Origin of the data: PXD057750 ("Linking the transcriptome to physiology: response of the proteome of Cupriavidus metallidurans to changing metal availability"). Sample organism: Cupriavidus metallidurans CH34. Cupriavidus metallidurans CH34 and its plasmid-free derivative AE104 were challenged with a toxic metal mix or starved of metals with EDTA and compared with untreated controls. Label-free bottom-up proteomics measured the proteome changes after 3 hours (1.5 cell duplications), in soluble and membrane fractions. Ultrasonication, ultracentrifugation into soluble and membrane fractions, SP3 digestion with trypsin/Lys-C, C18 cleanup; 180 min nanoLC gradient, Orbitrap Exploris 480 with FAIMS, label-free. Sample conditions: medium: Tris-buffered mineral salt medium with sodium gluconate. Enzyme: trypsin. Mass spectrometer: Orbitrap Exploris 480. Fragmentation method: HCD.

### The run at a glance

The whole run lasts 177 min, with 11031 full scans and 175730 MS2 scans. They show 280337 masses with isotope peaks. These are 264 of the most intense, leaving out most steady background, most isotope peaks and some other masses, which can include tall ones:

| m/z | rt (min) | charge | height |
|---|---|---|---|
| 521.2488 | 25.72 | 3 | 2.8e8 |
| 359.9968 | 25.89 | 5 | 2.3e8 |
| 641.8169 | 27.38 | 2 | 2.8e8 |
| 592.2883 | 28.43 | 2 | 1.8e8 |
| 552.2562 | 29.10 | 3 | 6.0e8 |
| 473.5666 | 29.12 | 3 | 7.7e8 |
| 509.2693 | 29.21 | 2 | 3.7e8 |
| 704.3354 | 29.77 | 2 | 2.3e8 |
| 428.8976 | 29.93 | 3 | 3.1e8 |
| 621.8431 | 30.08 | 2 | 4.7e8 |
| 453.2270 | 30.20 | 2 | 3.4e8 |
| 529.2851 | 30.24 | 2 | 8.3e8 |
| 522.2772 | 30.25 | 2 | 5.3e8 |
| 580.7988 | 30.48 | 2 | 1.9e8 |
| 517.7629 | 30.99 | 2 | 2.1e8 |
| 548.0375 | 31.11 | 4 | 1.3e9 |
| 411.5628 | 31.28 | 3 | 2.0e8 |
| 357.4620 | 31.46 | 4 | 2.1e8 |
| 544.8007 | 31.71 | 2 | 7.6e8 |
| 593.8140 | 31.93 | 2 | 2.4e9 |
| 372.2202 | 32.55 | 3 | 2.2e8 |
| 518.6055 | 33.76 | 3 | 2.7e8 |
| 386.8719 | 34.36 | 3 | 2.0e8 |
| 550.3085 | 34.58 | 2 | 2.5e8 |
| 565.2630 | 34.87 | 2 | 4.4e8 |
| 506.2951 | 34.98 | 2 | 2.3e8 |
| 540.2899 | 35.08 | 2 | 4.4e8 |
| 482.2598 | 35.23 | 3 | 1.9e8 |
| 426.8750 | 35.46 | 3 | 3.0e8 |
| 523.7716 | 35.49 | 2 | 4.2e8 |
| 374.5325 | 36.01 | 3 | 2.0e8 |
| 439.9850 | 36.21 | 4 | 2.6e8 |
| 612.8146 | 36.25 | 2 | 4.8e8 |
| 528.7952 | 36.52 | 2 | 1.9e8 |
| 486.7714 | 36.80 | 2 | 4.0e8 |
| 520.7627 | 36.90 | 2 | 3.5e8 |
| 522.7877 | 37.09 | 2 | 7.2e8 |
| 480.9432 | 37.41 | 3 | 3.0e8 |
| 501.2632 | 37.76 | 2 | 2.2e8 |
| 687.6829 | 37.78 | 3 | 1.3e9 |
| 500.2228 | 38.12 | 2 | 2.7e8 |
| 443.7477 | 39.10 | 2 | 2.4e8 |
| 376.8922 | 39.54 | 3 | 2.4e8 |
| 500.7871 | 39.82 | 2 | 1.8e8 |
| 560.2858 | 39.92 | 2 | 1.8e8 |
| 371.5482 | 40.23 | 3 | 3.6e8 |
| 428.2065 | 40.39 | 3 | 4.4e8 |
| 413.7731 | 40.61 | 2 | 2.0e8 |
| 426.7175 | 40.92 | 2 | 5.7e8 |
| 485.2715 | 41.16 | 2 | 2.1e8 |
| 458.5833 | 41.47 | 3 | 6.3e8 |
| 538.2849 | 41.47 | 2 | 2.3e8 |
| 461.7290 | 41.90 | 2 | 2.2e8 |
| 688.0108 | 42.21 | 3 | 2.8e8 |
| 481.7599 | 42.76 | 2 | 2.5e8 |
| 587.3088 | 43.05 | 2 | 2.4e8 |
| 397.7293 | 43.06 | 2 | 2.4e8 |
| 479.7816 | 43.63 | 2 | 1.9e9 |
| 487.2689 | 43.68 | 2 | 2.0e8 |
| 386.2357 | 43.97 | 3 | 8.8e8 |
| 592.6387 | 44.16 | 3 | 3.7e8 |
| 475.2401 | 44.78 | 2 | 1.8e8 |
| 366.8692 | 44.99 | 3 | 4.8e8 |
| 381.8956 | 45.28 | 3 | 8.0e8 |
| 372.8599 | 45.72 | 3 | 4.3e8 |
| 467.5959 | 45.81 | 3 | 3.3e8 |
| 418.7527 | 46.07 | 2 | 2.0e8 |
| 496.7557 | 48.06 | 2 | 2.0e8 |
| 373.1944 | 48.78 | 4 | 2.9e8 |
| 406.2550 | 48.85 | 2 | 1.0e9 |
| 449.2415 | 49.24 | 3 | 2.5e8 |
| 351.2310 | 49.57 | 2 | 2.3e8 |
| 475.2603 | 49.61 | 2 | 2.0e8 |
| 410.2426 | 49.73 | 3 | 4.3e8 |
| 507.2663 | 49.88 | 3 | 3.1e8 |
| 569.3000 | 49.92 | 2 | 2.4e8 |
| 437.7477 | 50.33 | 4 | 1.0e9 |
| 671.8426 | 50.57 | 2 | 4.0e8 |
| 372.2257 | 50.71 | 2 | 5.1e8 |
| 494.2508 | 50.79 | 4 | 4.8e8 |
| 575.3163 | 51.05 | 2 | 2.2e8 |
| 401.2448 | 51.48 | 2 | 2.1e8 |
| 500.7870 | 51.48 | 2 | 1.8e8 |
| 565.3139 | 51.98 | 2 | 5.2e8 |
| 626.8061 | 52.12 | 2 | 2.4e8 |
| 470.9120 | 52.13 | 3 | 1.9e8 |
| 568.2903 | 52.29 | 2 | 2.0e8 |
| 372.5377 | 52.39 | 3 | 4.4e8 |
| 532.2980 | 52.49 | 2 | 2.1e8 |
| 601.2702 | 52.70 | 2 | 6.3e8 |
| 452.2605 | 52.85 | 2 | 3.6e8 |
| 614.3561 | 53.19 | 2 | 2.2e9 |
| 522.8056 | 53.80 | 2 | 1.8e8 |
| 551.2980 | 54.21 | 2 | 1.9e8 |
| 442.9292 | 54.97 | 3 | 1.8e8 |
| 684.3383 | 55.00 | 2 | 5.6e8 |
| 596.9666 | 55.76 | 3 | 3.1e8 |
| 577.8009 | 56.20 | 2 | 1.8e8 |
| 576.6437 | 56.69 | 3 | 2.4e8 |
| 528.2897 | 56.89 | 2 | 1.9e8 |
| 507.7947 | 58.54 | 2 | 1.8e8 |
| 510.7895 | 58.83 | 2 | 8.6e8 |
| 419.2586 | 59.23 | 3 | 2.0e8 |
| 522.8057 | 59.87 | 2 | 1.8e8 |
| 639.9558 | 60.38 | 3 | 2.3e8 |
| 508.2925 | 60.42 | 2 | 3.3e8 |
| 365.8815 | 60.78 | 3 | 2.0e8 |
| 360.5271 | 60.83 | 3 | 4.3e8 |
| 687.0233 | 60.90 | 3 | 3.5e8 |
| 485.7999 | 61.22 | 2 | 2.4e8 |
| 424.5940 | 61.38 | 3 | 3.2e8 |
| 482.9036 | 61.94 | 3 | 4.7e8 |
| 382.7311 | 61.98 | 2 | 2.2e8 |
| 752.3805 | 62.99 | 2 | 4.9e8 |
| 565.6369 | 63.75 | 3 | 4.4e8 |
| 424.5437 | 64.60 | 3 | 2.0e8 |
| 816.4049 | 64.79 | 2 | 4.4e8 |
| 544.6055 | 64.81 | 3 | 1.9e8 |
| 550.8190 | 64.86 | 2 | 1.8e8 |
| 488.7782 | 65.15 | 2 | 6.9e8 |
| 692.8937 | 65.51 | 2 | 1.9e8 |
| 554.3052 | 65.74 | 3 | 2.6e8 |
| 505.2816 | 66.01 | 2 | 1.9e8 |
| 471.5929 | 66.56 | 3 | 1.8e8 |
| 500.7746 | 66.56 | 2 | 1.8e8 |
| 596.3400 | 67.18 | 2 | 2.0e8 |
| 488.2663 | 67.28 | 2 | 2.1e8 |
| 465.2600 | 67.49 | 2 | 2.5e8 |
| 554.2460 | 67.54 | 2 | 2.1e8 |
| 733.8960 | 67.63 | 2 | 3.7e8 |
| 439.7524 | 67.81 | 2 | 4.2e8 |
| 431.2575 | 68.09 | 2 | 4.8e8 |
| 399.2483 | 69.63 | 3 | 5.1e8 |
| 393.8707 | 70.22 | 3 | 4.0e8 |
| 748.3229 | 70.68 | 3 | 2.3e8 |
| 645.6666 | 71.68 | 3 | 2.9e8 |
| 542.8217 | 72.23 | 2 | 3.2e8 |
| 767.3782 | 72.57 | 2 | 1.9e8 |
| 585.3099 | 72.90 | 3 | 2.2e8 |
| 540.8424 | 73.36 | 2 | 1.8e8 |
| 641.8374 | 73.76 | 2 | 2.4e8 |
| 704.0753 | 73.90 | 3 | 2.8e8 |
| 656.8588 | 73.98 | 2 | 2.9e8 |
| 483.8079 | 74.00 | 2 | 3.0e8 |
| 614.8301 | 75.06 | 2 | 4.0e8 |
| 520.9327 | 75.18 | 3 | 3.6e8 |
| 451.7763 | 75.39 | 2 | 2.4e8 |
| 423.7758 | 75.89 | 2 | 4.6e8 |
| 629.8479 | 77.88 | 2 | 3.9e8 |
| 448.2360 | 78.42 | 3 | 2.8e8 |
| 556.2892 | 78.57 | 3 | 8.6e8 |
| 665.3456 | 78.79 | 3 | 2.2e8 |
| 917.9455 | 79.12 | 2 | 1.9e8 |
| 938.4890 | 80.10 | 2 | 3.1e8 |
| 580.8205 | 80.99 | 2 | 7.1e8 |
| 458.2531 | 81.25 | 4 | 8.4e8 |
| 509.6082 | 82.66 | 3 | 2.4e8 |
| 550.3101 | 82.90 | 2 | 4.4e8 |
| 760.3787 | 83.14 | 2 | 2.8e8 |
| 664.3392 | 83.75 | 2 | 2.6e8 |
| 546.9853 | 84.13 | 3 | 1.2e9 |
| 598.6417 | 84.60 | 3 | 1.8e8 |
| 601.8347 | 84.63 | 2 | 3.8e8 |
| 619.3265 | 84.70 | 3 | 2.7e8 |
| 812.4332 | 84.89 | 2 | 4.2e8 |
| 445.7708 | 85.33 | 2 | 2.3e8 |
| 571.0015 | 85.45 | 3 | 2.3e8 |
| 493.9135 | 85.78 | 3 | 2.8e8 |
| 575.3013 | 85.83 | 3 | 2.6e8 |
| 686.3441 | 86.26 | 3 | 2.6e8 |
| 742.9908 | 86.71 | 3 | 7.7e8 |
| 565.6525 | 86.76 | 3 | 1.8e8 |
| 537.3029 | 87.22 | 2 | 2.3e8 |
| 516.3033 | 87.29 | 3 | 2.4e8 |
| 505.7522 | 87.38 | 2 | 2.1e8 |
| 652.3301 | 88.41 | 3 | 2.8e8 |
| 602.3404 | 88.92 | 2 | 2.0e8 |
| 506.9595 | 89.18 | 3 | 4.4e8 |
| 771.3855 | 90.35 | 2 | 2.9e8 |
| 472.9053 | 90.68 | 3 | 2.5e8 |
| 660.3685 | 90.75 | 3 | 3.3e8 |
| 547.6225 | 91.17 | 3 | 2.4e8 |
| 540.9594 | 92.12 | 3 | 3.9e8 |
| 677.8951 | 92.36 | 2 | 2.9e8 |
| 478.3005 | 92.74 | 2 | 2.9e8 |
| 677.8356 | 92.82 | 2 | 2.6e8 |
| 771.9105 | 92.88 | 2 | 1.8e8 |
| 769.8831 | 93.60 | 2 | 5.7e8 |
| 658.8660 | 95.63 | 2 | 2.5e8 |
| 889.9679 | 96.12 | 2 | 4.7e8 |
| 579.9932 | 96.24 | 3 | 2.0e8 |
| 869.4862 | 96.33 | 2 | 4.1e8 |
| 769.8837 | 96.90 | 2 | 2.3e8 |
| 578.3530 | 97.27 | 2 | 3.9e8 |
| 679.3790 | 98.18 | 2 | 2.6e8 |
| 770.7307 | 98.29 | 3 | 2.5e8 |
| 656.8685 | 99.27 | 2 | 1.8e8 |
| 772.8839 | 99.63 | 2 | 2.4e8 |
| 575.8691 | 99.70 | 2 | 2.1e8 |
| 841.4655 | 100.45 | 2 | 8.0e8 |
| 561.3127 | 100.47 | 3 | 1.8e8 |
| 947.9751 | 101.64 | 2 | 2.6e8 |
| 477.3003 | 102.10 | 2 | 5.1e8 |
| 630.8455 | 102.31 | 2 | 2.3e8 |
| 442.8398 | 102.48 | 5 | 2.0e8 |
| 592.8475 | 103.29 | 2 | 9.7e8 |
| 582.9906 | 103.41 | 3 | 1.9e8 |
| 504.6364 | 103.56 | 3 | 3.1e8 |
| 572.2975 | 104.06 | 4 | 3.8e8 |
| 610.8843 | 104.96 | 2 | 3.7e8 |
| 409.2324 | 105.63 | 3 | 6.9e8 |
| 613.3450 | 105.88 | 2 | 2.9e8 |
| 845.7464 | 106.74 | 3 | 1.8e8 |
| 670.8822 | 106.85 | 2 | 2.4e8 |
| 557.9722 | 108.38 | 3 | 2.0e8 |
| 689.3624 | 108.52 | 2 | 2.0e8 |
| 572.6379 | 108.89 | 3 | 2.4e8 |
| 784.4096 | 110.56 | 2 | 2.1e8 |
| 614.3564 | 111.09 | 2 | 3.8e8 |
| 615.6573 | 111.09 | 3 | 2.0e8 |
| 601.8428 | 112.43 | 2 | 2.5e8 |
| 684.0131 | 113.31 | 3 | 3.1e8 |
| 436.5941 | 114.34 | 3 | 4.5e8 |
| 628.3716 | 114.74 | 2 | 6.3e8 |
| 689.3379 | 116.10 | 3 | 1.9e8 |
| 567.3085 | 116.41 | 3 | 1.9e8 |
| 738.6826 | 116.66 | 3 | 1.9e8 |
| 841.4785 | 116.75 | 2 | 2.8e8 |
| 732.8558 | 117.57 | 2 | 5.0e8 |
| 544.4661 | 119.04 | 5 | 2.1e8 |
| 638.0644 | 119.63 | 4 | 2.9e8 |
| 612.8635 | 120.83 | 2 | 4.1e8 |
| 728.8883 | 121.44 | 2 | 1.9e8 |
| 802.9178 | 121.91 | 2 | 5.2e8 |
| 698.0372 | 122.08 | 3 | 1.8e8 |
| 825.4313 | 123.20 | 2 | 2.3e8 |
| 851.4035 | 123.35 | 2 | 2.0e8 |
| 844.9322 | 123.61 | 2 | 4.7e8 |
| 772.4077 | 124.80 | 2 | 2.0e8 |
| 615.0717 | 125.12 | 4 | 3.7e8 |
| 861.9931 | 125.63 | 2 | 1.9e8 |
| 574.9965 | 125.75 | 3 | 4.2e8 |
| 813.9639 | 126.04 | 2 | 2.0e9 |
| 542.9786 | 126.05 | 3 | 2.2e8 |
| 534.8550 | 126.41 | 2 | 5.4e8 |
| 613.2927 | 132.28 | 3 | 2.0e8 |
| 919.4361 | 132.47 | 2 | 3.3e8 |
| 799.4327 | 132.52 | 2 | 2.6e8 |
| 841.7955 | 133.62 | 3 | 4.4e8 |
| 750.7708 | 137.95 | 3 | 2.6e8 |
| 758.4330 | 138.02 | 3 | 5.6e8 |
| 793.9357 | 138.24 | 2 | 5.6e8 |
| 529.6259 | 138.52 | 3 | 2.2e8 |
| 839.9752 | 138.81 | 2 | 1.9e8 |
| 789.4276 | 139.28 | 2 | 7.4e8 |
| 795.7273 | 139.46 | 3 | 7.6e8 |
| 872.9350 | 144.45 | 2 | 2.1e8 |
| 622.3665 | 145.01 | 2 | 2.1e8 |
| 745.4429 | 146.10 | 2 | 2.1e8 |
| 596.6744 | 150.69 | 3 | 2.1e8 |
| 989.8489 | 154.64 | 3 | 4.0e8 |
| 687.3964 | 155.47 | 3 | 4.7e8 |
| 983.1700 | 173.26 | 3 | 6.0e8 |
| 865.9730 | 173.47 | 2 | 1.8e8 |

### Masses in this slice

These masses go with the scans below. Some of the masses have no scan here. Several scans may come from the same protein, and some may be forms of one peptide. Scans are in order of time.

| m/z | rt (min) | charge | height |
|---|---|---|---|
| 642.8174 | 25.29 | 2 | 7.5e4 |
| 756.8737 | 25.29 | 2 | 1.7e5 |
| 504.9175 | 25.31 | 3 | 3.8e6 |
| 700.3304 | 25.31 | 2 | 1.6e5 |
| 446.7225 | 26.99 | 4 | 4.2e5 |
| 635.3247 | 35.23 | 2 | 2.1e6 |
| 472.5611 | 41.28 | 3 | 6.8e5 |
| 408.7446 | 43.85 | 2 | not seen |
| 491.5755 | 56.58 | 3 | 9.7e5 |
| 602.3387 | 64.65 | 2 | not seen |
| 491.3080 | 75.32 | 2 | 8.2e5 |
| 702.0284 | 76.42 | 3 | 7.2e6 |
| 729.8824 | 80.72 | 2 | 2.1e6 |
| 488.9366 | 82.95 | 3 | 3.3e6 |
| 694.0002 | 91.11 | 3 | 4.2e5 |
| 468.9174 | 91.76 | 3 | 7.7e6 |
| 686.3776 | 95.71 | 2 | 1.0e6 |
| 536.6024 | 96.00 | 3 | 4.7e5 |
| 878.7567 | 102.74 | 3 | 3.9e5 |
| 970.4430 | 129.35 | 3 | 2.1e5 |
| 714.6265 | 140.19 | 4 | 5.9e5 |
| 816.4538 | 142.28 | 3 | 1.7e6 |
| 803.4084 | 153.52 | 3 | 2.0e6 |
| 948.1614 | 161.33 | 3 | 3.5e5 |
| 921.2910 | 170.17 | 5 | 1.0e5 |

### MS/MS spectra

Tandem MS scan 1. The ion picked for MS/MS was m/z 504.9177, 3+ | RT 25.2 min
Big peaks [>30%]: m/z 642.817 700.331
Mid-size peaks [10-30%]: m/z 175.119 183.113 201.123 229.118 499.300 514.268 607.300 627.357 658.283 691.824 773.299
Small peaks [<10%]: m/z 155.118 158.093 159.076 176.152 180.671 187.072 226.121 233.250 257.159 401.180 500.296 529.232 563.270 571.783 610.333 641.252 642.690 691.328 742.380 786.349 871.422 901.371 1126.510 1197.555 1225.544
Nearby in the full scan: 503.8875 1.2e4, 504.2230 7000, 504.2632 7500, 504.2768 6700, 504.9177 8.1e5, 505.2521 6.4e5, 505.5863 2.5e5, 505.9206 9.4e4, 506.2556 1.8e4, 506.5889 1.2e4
Putative IDs: {"IDAADREDQPQVR": "99%"}
Identified fragments: 700.331 (y12++), 642.817 (y11++), 627.357 (y5), 229.118 (b2), 175.119 (y1), 499.300 (y4), 201.123 (a2), 514.268 (y8++), 607.300 (y10++), 691.824 (y12-NH3++), 871.422 (y7), 691.328 (y12-H2O++), 187.072 (internal DA), 610.333 (y5-NH3), 226.121 (internal QP), 563.270 (y9-NH3++), 571.783 (y9++), 159.076 (internal DA-CO), 742.380 (y6), 257.159 (y2-NH3), 158.093 (y1-NH3), 401.180 (internal DRE)

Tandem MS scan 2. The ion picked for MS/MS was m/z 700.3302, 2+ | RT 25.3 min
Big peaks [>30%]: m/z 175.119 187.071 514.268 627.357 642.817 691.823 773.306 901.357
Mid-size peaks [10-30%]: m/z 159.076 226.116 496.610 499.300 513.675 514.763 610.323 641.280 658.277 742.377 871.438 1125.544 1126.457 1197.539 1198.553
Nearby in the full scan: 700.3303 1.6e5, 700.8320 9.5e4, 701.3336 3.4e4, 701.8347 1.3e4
Compared with scan 1, the neutral mass is about 113.09 Da lighter. The two peak together, so the shorter may have broken off the longer in the ion source. Recurring here: that scan's y1, y4, y5, y6, y7, y8++ and y11++.
Putative IDs: {"DAADREDQPQVR": "99%"}
Identified fragments: 642.817 (y11++), 627.357 (y5), 773.306 (b7), 514.268 (y8++), 175.119 (y1), 187.071 (b2), 901.357 (b8), 691.823 (precursor-NH3++), 499.300 (y4), 742.377 (y6), 226.116 (internal QP), 1125.544 (y9-NH3), 159.076 (a2), 1126.457 (b10), 610.323 (y5-NH3), 871.438 (y7), 658.277 (b6)

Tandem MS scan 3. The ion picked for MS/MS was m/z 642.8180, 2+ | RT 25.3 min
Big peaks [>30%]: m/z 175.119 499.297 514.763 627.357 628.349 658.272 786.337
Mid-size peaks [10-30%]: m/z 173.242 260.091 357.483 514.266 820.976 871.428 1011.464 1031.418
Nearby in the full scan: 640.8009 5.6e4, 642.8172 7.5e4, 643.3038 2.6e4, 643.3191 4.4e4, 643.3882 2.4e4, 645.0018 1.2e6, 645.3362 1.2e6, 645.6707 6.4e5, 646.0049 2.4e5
Against scan 2, this peptide measures about 115.02 Da lighter. The two peak together, so the shorter may have broken off the longer in the ion source. Recurring here: scan 2's y1, y4, y5, y7 and y8++. Moved by the same mass: scan 2's b7 to 658.272 (b6 here), b8 to 786.337 (b7 here).
Putative IDs: {"AADREDQPQVR": "99%"}
Identified fragments: 658.272 (b6), 786.337 (b7), 175.119 (y1), 627.357 (y5), 499.297 (y4), 514.763 (y8++ M+1), 514.266 (y8++), 871.428 (y7)

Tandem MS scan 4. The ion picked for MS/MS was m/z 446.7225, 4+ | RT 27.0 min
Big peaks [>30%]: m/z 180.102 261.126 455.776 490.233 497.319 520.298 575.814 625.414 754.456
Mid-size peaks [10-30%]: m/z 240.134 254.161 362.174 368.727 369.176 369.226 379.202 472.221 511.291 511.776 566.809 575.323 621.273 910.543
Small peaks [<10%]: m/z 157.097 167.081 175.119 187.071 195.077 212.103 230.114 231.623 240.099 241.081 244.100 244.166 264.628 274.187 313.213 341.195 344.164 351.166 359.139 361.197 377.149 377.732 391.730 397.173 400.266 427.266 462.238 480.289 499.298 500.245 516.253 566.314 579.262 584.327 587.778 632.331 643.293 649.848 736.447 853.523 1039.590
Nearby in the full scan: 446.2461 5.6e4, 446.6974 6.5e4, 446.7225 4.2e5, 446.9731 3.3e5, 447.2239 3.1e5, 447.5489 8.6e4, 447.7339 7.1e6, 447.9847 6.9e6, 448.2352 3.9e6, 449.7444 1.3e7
Compared with scan 1, this peptide measures about 271.13 Da heavier. Shared peaks include that scan's y1 and y4. Shifted by that mass: that scan's b2 to 500.245 (b4 here).
Putative IDs: {"DRIDAADREDQPQVR": "90%"}
Identified fragments: 579.262 (b10++), 499.298 (y4), 500.245 (b4), 643.293 (b11++), 175.119 (y1), 274.187 (y2)

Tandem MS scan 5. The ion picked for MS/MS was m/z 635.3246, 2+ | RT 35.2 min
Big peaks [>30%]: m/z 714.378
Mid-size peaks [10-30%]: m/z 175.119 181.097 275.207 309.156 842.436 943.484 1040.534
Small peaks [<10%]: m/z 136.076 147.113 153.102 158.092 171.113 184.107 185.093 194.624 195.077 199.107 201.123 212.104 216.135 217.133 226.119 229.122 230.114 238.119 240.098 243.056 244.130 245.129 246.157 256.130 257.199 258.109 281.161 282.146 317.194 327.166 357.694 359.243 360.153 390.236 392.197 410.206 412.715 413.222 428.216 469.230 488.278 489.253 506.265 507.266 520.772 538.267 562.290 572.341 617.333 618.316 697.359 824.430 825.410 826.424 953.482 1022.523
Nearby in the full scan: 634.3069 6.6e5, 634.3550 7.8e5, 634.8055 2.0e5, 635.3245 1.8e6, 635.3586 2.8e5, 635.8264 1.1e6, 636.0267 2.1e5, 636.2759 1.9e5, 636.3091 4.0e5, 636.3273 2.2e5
Putative IDs: {"AGTPTQPEELAR": "99%"}
Identified fragments: 714.378 (y6), 1040.534 (y9), 943.484 (y8), 842.436 (y7), 309.156 (b4-H2O), 175.119 (y1), 181.097 (internal TP-H2O), 199.107 (internal TP), 327.166 (b4), 171.113 (internal TP-CO), 520.772 (y9++), 230.114 (b3), 825.410 (y7-NH3), 562.290 (y10-H2O++), 412.715 (y7-H2O++), 488.278 (y4), 617.333 (y5), 226.119 (internal QP), 359.243 (y3), 212.104 (b3-H2O), 357.694 (y6++), 697.359 (y6-NH3), 238.119 (internal GTP-H2O), 824.430 (y7-H2O), 538.267 (b6-H2O), 246.157 (y2), 256.130 (internal GTP), 410.206 (b5-H2O), 1022.523 (y9-H2O), 158.092 (y1-NH3), 469.230 (internal PEEL), 428.216 (b5)

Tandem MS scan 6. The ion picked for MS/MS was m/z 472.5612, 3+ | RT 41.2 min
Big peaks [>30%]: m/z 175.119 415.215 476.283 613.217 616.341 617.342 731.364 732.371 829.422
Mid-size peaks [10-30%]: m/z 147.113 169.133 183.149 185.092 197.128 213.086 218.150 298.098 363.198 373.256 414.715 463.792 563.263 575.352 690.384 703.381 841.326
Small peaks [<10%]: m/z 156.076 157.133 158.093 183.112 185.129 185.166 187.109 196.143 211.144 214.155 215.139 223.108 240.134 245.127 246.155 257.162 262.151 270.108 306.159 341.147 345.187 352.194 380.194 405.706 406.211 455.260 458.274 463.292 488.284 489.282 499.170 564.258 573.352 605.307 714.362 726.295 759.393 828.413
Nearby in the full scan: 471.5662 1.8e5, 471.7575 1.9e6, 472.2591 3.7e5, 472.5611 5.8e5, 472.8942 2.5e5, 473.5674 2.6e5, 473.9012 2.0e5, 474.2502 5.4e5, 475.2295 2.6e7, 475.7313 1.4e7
Putative IDs: {"HC[Carbamidomethyl]SGGNLDVLTSR": "99%"}
Identified fragments: 175.119 (y1), 476.283 (y4), 613.217 (b6), 363.198 (y3), 575.352 (y5), 690.384 (y6), 841.326 (b8), 298.098 (b2), 158.093 (y1-NH3), 499.170 (b5), 245.127 (y2-NH3), 262.151 (y2), 345.187 (y3-H2O), 458.274 (y4-H2O), 726.295 (b7)
Further peaks fit a co-eluting peptide: LPDGADVVR, 2+, precursor 471.26. Ions: 211.144 (b2), 373.256 (y3), 488.284 (y4), 616.341 (y6), 731.364 (y7)

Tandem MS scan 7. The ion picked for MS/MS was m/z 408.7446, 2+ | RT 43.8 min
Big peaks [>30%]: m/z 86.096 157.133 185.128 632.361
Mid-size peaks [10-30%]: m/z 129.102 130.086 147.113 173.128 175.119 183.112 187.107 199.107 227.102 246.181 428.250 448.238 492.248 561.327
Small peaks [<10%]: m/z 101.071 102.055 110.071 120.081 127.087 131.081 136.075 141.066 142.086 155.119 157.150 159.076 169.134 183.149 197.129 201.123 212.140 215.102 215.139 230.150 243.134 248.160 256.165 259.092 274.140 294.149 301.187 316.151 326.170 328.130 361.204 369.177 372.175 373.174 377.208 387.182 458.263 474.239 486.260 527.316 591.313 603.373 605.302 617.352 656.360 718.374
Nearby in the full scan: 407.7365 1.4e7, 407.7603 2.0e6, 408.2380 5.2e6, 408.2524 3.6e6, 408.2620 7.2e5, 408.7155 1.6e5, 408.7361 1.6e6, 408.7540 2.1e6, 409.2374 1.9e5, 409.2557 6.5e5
Putative IDs: {"ALALSDVK": "99%"}
Identified fragments: 86.096 (immonium L/I), 157.133 (a2), 185.128 (b2), 632.361 (y6), 147.113 (y1), 129.102 (y1-H2O), 246.181 (y2), 187.107 (internal DV-CO), 173.128 (internal LS-CO), 183.112 (internal LS-H2O), 448.238 (y4), 130.086 (y1-NH3), 561.327 (y5), 201.123 (internal LS), 316.151 (internal LSD), 256.165 (b3), 215.102 (internal DV), 361.204 (y3)

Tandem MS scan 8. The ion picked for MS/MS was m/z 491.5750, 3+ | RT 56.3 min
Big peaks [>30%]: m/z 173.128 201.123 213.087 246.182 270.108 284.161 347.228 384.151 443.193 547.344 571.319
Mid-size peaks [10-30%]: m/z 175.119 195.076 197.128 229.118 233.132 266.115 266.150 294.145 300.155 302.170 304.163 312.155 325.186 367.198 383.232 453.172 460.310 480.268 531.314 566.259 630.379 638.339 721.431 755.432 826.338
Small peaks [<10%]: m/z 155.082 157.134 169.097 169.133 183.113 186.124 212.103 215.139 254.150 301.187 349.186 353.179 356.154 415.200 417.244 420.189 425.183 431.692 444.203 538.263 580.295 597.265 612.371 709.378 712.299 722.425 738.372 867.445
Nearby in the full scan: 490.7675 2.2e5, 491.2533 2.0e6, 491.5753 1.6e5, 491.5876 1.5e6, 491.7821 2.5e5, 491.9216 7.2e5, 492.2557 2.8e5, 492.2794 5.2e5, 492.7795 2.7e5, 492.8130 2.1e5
Putative IDs: {"HDEALVNNYLER": "35%", "none of these": "65%"}
Identified fragments: 175.119 (y1), 453.172 (b4), 566.259 (b5), 304.163 (y2), 417.244 (y3), 538.263 (a5)

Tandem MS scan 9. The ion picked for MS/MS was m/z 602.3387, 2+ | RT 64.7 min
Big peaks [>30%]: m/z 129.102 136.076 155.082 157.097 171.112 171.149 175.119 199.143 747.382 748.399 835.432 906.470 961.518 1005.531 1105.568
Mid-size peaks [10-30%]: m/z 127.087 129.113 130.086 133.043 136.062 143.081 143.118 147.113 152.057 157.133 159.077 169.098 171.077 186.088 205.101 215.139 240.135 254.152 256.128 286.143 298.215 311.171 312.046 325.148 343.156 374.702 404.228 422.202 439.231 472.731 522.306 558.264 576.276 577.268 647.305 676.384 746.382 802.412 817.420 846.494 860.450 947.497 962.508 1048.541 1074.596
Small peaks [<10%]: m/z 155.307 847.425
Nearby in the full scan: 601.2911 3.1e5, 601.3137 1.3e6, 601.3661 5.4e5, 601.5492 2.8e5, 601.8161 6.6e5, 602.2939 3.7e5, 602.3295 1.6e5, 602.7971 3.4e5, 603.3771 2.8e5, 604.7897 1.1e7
Putative IDs: {"VVVASPEYLAR": "95%"}
Identified fragments: 171.149 (a2), 199.143 (b2), 906.470 (y8), 748.399 (y6), 1005.531 (y9), 175.119 (y1), 835.432 (y7), 136.076 (immonium Y), 256.128 (internal ASP), 374.702 (y6++), 522.306 (y4), 298.215 (b3), 129.113 (immonium R), 817.420 (y7-H2O)

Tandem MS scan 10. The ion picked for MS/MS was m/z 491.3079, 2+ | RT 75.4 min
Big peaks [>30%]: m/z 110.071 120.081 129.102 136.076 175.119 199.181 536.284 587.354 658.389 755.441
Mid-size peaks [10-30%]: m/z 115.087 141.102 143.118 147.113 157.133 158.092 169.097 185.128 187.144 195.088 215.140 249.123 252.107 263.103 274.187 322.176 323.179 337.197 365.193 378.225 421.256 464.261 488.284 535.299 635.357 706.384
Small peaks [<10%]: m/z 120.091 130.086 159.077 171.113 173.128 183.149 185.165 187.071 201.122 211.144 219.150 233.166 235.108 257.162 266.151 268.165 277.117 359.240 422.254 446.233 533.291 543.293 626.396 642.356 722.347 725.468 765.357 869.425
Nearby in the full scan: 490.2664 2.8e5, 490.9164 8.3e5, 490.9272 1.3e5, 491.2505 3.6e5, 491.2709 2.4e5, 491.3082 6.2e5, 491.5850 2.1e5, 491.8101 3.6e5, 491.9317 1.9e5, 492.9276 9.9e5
Putative IDs: {"IIPAVEALR": "99%"}
Identified fragments: 755.441 (y7), 175.119 (y1), 658.389 (y6), 199.181 (a2), 587.354 (y5), 378.225 (y7++), 488.284 (y4), 158.092 (y1-NH3), 359.240 (y3), 268.165 (internal PAV)
Further peaks fit a co-eluting peptide: GHGLVADDAVDFVR, 3+, precursor 490.92. Ions: 195.088 (b2), 252.107 (b3), 274.187 (y2), 365.193 (b4), 421.256 (y3), 464.261 (b5), 535.299 (b6), 536.284 (y4), 706.384 (y6), 765.357 (b8)

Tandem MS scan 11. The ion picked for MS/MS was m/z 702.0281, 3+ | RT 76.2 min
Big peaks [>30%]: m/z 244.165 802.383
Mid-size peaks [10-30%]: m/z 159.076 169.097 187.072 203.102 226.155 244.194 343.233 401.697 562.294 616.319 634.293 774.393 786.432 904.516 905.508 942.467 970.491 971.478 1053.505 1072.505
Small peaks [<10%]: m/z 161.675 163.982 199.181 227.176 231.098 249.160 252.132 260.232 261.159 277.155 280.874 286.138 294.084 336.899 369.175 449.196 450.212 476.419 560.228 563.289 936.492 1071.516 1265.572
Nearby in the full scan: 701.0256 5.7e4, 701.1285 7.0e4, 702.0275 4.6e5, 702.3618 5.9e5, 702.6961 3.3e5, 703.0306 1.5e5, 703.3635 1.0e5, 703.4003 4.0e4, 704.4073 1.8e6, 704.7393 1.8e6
Putative IDs: {"ADYQRPAPATEN[Deamidated]GLYLVPK": "90%"}
Identified fragments: 244.165 (y2), 802.383 (b7), 970.491 (b9), 774.393 (a7), 634.293 (b5), 226.155 (y2-H2O), 904.516 (y8), 159.076 (a2), 343.233 (y3), 187.072 (b2), 1053.505 (b10-H2O), 169.097 (internal PA), 401.697 (b7++), 203.102 (internal TE-CO), 1071.516 (b10), 231.098 (internal TE), 277.155 (internal LY), 249.160 (internal LY-CO), 286.138 (internal N[Deamidated]GL)

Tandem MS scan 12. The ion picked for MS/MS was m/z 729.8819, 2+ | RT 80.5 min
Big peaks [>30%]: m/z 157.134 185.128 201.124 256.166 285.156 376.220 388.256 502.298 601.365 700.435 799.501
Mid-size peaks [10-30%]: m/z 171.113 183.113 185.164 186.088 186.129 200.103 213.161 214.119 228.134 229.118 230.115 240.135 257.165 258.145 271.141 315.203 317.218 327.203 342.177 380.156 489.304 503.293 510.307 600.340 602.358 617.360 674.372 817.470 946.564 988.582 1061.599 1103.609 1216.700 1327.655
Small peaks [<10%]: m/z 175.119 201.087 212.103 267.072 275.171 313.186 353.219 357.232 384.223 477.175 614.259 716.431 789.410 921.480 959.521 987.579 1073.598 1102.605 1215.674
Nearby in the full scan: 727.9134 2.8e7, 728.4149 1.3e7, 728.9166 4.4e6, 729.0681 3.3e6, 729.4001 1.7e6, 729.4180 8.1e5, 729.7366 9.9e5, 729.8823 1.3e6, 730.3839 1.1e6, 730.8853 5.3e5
Putative IDs: none found

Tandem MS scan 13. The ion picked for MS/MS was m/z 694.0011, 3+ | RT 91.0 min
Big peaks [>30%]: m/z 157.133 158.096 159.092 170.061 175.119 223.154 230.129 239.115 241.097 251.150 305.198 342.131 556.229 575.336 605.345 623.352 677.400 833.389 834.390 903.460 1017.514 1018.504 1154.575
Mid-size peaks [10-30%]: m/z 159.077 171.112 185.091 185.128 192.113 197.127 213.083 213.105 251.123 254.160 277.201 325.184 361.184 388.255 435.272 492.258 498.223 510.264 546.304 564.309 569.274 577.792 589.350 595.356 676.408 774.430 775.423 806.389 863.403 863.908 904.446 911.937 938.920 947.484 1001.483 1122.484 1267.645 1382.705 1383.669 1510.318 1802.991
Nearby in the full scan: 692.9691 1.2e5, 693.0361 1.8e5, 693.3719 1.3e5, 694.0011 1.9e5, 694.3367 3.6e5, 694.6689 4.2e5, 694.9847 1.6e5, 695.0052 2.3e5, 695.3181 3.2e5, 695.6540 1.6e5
Putative IDs: {"WAPDEVDIHNEGQGPLFR": "99%"}
Identified fragments: 1017.514 (y9), 230.129 (a2), 159.092 (immonium W), 1154.575 (y10), 903.460 (y8), 556.229 (internal PDEVD), 175.119 (y1), 342.131 (internal PDE), 774.430 (y7), 1267.645 (y11), 863.908 (y15++ M+1), 911.937 (y16++), 577.792 (y10++), 863.403 (y15++), 589.350 (y5), 1382.705 (y12), 435.272 (y3), 569.274 (y10-NH3++)

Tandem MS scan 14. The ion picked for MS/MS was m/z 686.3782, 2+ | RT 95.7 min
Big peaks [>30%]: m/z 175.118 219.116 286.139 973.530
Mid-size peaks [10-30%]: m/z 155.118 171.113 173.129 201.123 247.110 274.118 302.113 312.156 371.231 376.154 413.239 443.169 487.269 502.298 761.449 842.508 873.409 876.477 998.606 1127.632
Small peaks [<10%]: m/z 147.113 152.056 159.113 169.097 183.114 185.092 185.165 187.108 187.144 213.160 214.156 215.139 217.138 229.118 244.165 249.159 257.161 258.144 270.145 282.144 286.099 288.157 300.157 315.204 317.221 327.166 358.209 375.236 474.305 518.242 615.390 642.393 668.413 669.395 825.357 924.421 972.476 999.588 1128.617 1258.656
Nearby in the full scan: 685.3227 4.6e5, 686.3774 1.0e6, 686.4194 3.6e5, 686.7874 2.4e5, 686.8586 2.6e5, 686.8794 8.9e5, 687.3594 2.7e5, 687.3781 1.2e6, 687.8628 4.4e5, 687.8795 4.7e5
Putative IDs: {"LGDLPDSSLVSIR": "99%"}
Identified fragments: 973.530 (y9), 286.139 (b3), 175.118 (y1), 761.449 (y7), 876.477 (y8), 171.113 (b2), 487.269 (y9++), 270.145 (internal SSL-H2O), 358.209 (y3-NH3), 375.236 (y3), 288.157 (internal SSL), 1258.656 (y12), 474.305 (y4), 258.144 (a3)

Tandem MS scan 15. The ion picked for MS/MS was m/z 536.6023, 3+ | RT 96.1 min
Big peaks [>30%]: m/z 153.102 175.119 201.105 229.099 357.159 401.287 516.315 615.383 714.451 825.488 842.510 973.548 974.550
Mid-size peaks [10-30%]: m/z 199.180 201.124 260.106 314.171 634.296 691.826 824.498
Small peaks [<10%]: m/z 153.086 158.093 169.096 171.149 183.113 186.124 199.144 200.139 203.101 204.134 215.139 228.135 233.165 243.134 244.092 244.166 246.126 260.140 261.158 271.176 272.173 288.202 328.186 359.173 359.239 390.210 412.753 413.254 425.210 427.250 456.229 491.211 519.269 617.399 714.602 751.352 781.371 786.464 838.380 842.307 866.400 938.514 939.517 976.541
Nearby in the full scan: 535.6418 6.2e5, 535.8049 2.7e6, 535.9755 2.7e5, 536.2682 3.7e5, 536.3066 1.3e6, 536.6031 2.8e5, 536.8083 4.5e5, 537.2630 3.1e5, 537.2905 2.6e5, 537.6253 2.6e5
Putative IDs: {"VVDLVNEGFDC[Carbamidomethyl]AIR with an M+1 precursor": "90%"}
Identified fragments: 175.119 (y1), 634.296 (y5), 314.171 (b3), 171.149 (a2), 288.202 (y2), 519.269 (y4), 271.176 (y2-NH3), 199.144 (b2), 359.239 (y3), 427.250 (b4), 260.140 (y4++), 838.380 (y7), 158.093 (y1-NH3), 781.371 (y6)

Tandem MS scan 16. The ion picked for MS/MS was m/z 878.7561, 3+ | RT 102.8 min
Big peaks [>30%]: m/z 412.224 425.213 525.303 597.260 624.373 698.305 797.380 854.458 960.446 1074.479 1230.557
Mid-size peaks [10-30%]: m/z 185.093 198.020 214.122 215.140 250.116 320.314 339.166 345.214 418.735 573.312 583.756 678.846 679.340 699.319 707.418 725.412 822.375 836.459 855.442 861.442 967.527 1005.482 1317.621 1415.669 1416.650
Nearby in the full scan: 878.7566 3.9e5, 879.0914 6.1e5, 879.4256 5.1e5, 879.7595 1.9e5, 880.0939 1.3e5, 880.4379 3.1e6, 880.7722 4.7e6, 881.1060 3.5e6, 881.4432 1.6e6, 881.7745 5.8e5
Putative IDs: no confident match

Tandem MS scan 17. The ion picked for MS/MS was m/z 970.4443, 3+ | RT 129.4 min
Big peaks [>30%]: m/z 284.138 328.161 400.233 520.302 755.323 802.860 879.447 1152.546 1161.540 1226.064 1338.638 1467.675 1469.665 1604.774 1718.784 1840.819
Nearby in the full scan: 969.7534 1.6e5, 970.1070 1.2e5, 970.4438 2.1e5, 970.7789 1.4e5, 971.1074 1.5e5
Putative IDs: {"VGGNMEC[Carbamidomethyl]TDGAVLHEWC[Carbamidomethyl]LGGYGLAWR with an M+1 precursor": "60%", "none of these": "40%"}
Identified fragments: 879.447 (y8), 1338.638 (y11), 1467.675 (y12), 1152.546 (y10), 1604.774 (y13), 802.860 (y13++), 328.161 (b4)

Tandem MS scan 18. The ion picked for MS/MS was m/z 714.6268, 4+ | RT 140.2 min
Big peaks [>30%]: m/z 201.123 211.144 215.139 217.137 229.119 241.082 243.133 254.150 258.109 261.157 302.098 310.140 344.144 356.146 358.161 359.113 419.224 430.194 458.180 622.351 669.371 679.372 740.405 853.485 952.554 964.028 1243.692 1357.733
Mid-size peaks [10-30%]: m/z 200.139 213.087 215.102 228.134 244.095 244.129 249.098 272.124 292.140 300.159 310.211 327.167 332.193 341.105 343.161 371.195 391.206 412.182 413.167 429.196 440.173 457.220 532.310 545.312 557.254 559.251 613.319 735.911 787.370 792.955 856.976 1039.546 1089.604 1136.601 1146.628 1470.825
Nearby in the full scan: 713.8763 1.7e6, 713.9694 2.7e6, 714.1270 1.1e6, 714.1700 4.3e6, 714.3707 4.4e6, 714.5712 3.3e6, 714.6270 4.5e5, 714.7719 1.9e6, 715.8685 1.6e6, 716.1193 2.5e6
Putative IDs: no peptide assigned

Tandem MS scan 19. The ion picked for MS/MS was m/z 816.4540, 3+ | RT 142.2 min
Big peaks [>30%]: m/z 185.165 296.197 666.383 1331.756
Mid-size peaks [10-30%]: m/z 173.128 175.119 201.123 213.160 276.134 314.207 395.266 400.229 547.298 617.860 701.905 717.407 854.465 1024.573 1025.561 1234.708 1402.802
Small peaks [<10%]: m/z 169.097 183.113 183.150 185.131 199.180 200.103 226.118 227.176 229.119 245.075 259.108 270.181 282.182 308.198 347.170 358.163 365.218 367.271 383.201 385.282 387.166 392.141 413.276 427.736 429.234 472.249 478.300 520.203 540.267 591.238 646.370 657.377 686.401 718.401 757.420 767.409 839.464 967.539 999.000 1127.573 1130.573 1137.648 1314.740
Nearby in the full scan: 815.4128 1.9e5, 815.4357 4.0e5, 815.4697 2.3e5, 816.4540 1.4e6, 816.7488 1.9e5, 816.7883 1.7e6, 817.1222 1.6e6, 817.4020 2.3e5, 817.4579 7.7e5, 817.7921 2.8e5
Putative IDs: {"LVTVLDEFQAPPIGIHAVFPQR": "99%"}
Identified fragments: 666.383 (y12++), 1331.756 (y12), 185.165 (a2), 296.197 (b3-H2O), 213.160 (b2), 1234.708 (y11), 314.207 (b3), 173.128 (internal VT-CO), 854.465 (y7), 201.123 (internal VT), 1024.573 (y9), 395.266 (b4-H2O), 1402.802 (y13), 617.860 (y11++), 717.407 (y6), 547.298 (y4), 400.229 (y3), 276.134 (internal FQ), 175.119 (y1), 701.905 (y13++), 646.370 (y5), 245.075 (internal DE), 169.097 (internal AP), 757.420 (y14-NH3++), 413.276 (b4), 427.736 (y7++), 478.300 (internal PPIGI), 358.163 (internal LDE), 229.119 (internal LD), 429.234 (internal TVLD), 1137.648 (y10), 385.282 (a4), 1314.740 (y12-NH3), 365.218 (internal PPIG), 967.539 (y8), 226.118 (internal PQ), 183.113 (internal VT-H2O), 347.170 (internal FQA), 520.203 (internal DEFQ), 383.201 (y3-NH3), 200.103 (internal QA), 308.198 (internal PPI), 839.464 (y15++)

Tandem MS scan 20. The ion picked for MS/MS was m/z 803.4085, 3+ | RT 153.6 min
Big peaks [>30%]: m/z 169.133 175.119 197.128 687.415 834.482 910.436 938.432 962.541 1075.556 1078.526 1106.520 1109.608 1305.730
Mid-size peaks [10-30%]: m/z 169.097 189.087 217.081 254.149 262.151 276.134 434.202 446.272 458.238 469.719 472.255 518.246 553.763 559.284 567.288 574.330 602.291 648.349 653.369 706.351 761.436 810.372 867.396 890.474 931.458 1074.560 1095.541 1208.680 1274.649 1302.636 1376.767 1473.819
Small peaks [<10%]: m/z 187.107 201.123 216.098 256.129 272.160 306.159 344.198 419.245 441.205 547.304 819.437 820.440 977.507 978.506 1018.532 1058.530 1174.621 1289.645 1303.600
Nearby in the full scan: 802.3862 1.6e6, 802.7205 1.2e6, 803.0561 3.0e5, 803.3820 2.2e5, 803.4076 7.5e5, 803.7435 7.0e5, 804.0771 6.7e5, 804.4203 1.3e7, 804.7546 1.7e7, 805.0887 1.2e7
Putative IDs: {"ISALSVSAFDGADVGQELTQLMR": "99%"}
Identified fragments: 1075.556 (y9), 175.119 (y1), 910.436 (y17-H2O++), 890.474 (y7), 648.349 (y5), 761.436 (y6), 254.149 (b3-H2O), 1095.541 (y21-H2O++), 306.159 (y2), 1018.532 (y8), 272.160 (b3), 1289.645 (y11), 201.123 (b2), 419.245 (y3), 547.304 (y4), 1058.530 (y9-NH3), 1174.621 (y10)

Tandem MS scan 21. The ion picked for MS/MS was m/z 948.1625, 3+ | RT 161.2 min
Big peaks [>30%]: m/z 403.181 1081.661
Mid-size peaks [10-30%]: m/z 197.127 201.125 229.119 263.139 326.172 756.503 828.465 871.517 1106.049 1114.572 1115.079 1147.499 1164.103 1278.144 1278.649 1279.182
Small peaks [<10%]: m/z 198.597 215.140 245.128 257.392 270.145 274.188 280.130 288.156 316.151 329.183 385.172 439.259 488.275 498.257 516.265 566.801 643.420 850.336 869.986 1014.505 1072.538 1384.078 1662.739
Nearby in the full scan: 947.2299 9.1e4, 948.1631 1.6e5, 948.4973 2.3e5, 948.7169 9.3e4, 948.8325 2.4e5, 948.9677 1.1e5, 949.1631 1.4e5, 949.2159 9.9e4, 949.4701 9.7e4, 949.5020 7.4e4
Putative IDs: {"TSVDHGTAFDIAGKGIADERSLLEALR": "60%", "none of these": "40%"}
Identified fragments: 403.181 (b4), 1115.079 (y21-NH3++), 1278.649 (b25++ M+1), 1278.144 (b25++), 270.145 (b3-H2O), 385.172 (b8++), 488.275 (y4), 288.156 (b3)

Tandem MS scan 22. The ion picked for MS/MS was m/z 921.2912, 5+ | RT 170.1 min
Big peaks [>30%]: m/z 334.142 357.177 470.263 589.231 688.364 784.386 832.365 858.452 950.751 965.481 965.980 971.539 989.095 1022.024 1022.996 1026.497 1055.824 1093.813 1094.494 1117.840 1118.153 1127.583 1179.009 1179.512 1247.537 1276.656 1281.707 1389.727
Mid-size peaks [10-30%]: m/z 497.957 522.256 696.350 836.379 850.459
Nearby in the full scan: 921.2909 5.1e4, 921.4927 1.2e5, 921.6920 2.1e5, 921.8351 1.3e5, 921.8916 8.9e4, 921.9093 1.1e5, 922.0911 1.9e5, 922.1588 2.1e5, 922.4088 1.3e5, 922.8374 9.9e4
Putative IDs: unassigned

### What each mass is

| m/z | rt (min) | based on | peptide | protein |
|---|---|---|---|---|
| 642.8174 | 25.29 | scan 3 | AADREDQPQVR | Uncharacterized protein (Q1LQ28) |
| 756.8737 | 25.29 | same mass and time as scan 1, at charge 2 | IDAADREDQPQVR | Uncharacterized protein (Q1LQ28) |
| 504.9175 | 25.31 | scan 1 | IDAADREDQPQVR | Uncharacterized protein (Q1LQ28) |
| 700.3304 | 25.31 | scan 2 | DAADREDQPQVR | Uncharacterized protein (Q1LQ28) |
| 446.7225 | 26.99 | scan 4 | DRIDAADREDQPQVR | Uncharacterized protein (Q1LQ28) |
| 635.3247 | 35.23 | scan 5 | AGTPTQPEELAR | lysR |
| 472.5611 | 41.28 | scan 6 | HC[Carbamidomethyl]SGGNLDVLTSR | Uncharacterized protein (Q1LQ28) |
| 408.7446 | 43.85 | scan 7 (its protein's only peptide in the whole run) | ALALSDVK | gatC (rests on one peptide) |
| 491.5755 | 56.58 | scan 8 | HDEALVNNYLER (only a guess) | Uncharacterized protein (Q1LQ28), if the peptide is right |
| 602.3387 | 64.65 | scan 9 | VVVASPEYLAR | lysR |
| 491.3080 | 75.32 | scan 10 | IIPAVEALR | pdxA |
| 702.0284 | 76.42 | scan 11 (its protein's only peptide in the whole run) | ADYQRPAPATEN[Deamidated]GLYLVPK | gatC (rests on one peptide) |
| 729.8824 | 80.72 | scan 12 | not assigned | - |
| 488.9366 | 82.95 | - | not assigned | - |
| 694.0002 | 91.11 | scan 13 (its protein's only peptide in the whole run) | WAPDEVDIHNEGQGPLFR | Uncharacterized protein (Q1LP61) (rests on one peptide) |
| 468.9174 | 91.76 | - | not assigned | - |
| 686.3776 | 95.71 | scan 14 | LGDLPDSSLVSIR | lysR |
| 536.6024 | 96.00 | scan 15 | VVDLVNEGFDC[Carbamidomethyl]AIR with an M+1 precursor | lysR |
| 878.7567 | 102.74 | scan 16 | not assigned | - |
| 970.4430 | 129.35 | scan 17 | VGGNMEC[Carbamidomethyl]TDGAVLHEWC[Carbamidomethyl]LGGYGLAWR with an M+1 precursor (uncertain) | lysR, if the peptide is right |
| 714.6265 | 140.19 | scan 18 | not assigned | - |
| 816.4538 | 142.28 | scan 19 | LVTVLDEFQAPPIGIHAVFPQR | lysR |
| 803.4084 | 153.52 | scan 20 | ISALSVSAFDGADVGQELTQLMR | Uncharacterized protein (Q1LQ28) |
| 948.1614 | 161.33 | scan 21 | TSVDHGTAFDIAGKGIADERSLLEALR (uncertain) | pdxA, if the peptide is right |
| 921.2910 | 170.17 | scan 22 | not assigned | - |

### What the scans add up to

- Scans 1, 2, 3, 4, 6 and 20: 6 peptides of Uncharacterized protein (Rmet_0862, Q1LQ28). These scans cover residues 18-40, 45-57 and 60-74 of its 86 residues. Scan 8 may belong here too.
- Scans 5, 9, 14, 15 and 19: 5 peptides of Transcriptional regulator, LysR-family (lysR, Q1LNK5). These scans cover residues 174-200, 207-229 and 297-318 of its 362 residues. Scan 17 may belong here too.
- Scans 7 and 11: 2 peptides of Aspartyl/glutamyl-tRNA(Asn/Gln) amidotransferase subunit C (gatC, Q1LSE0). These scans cover residues 2-9 and 78-96 of its 99 residues.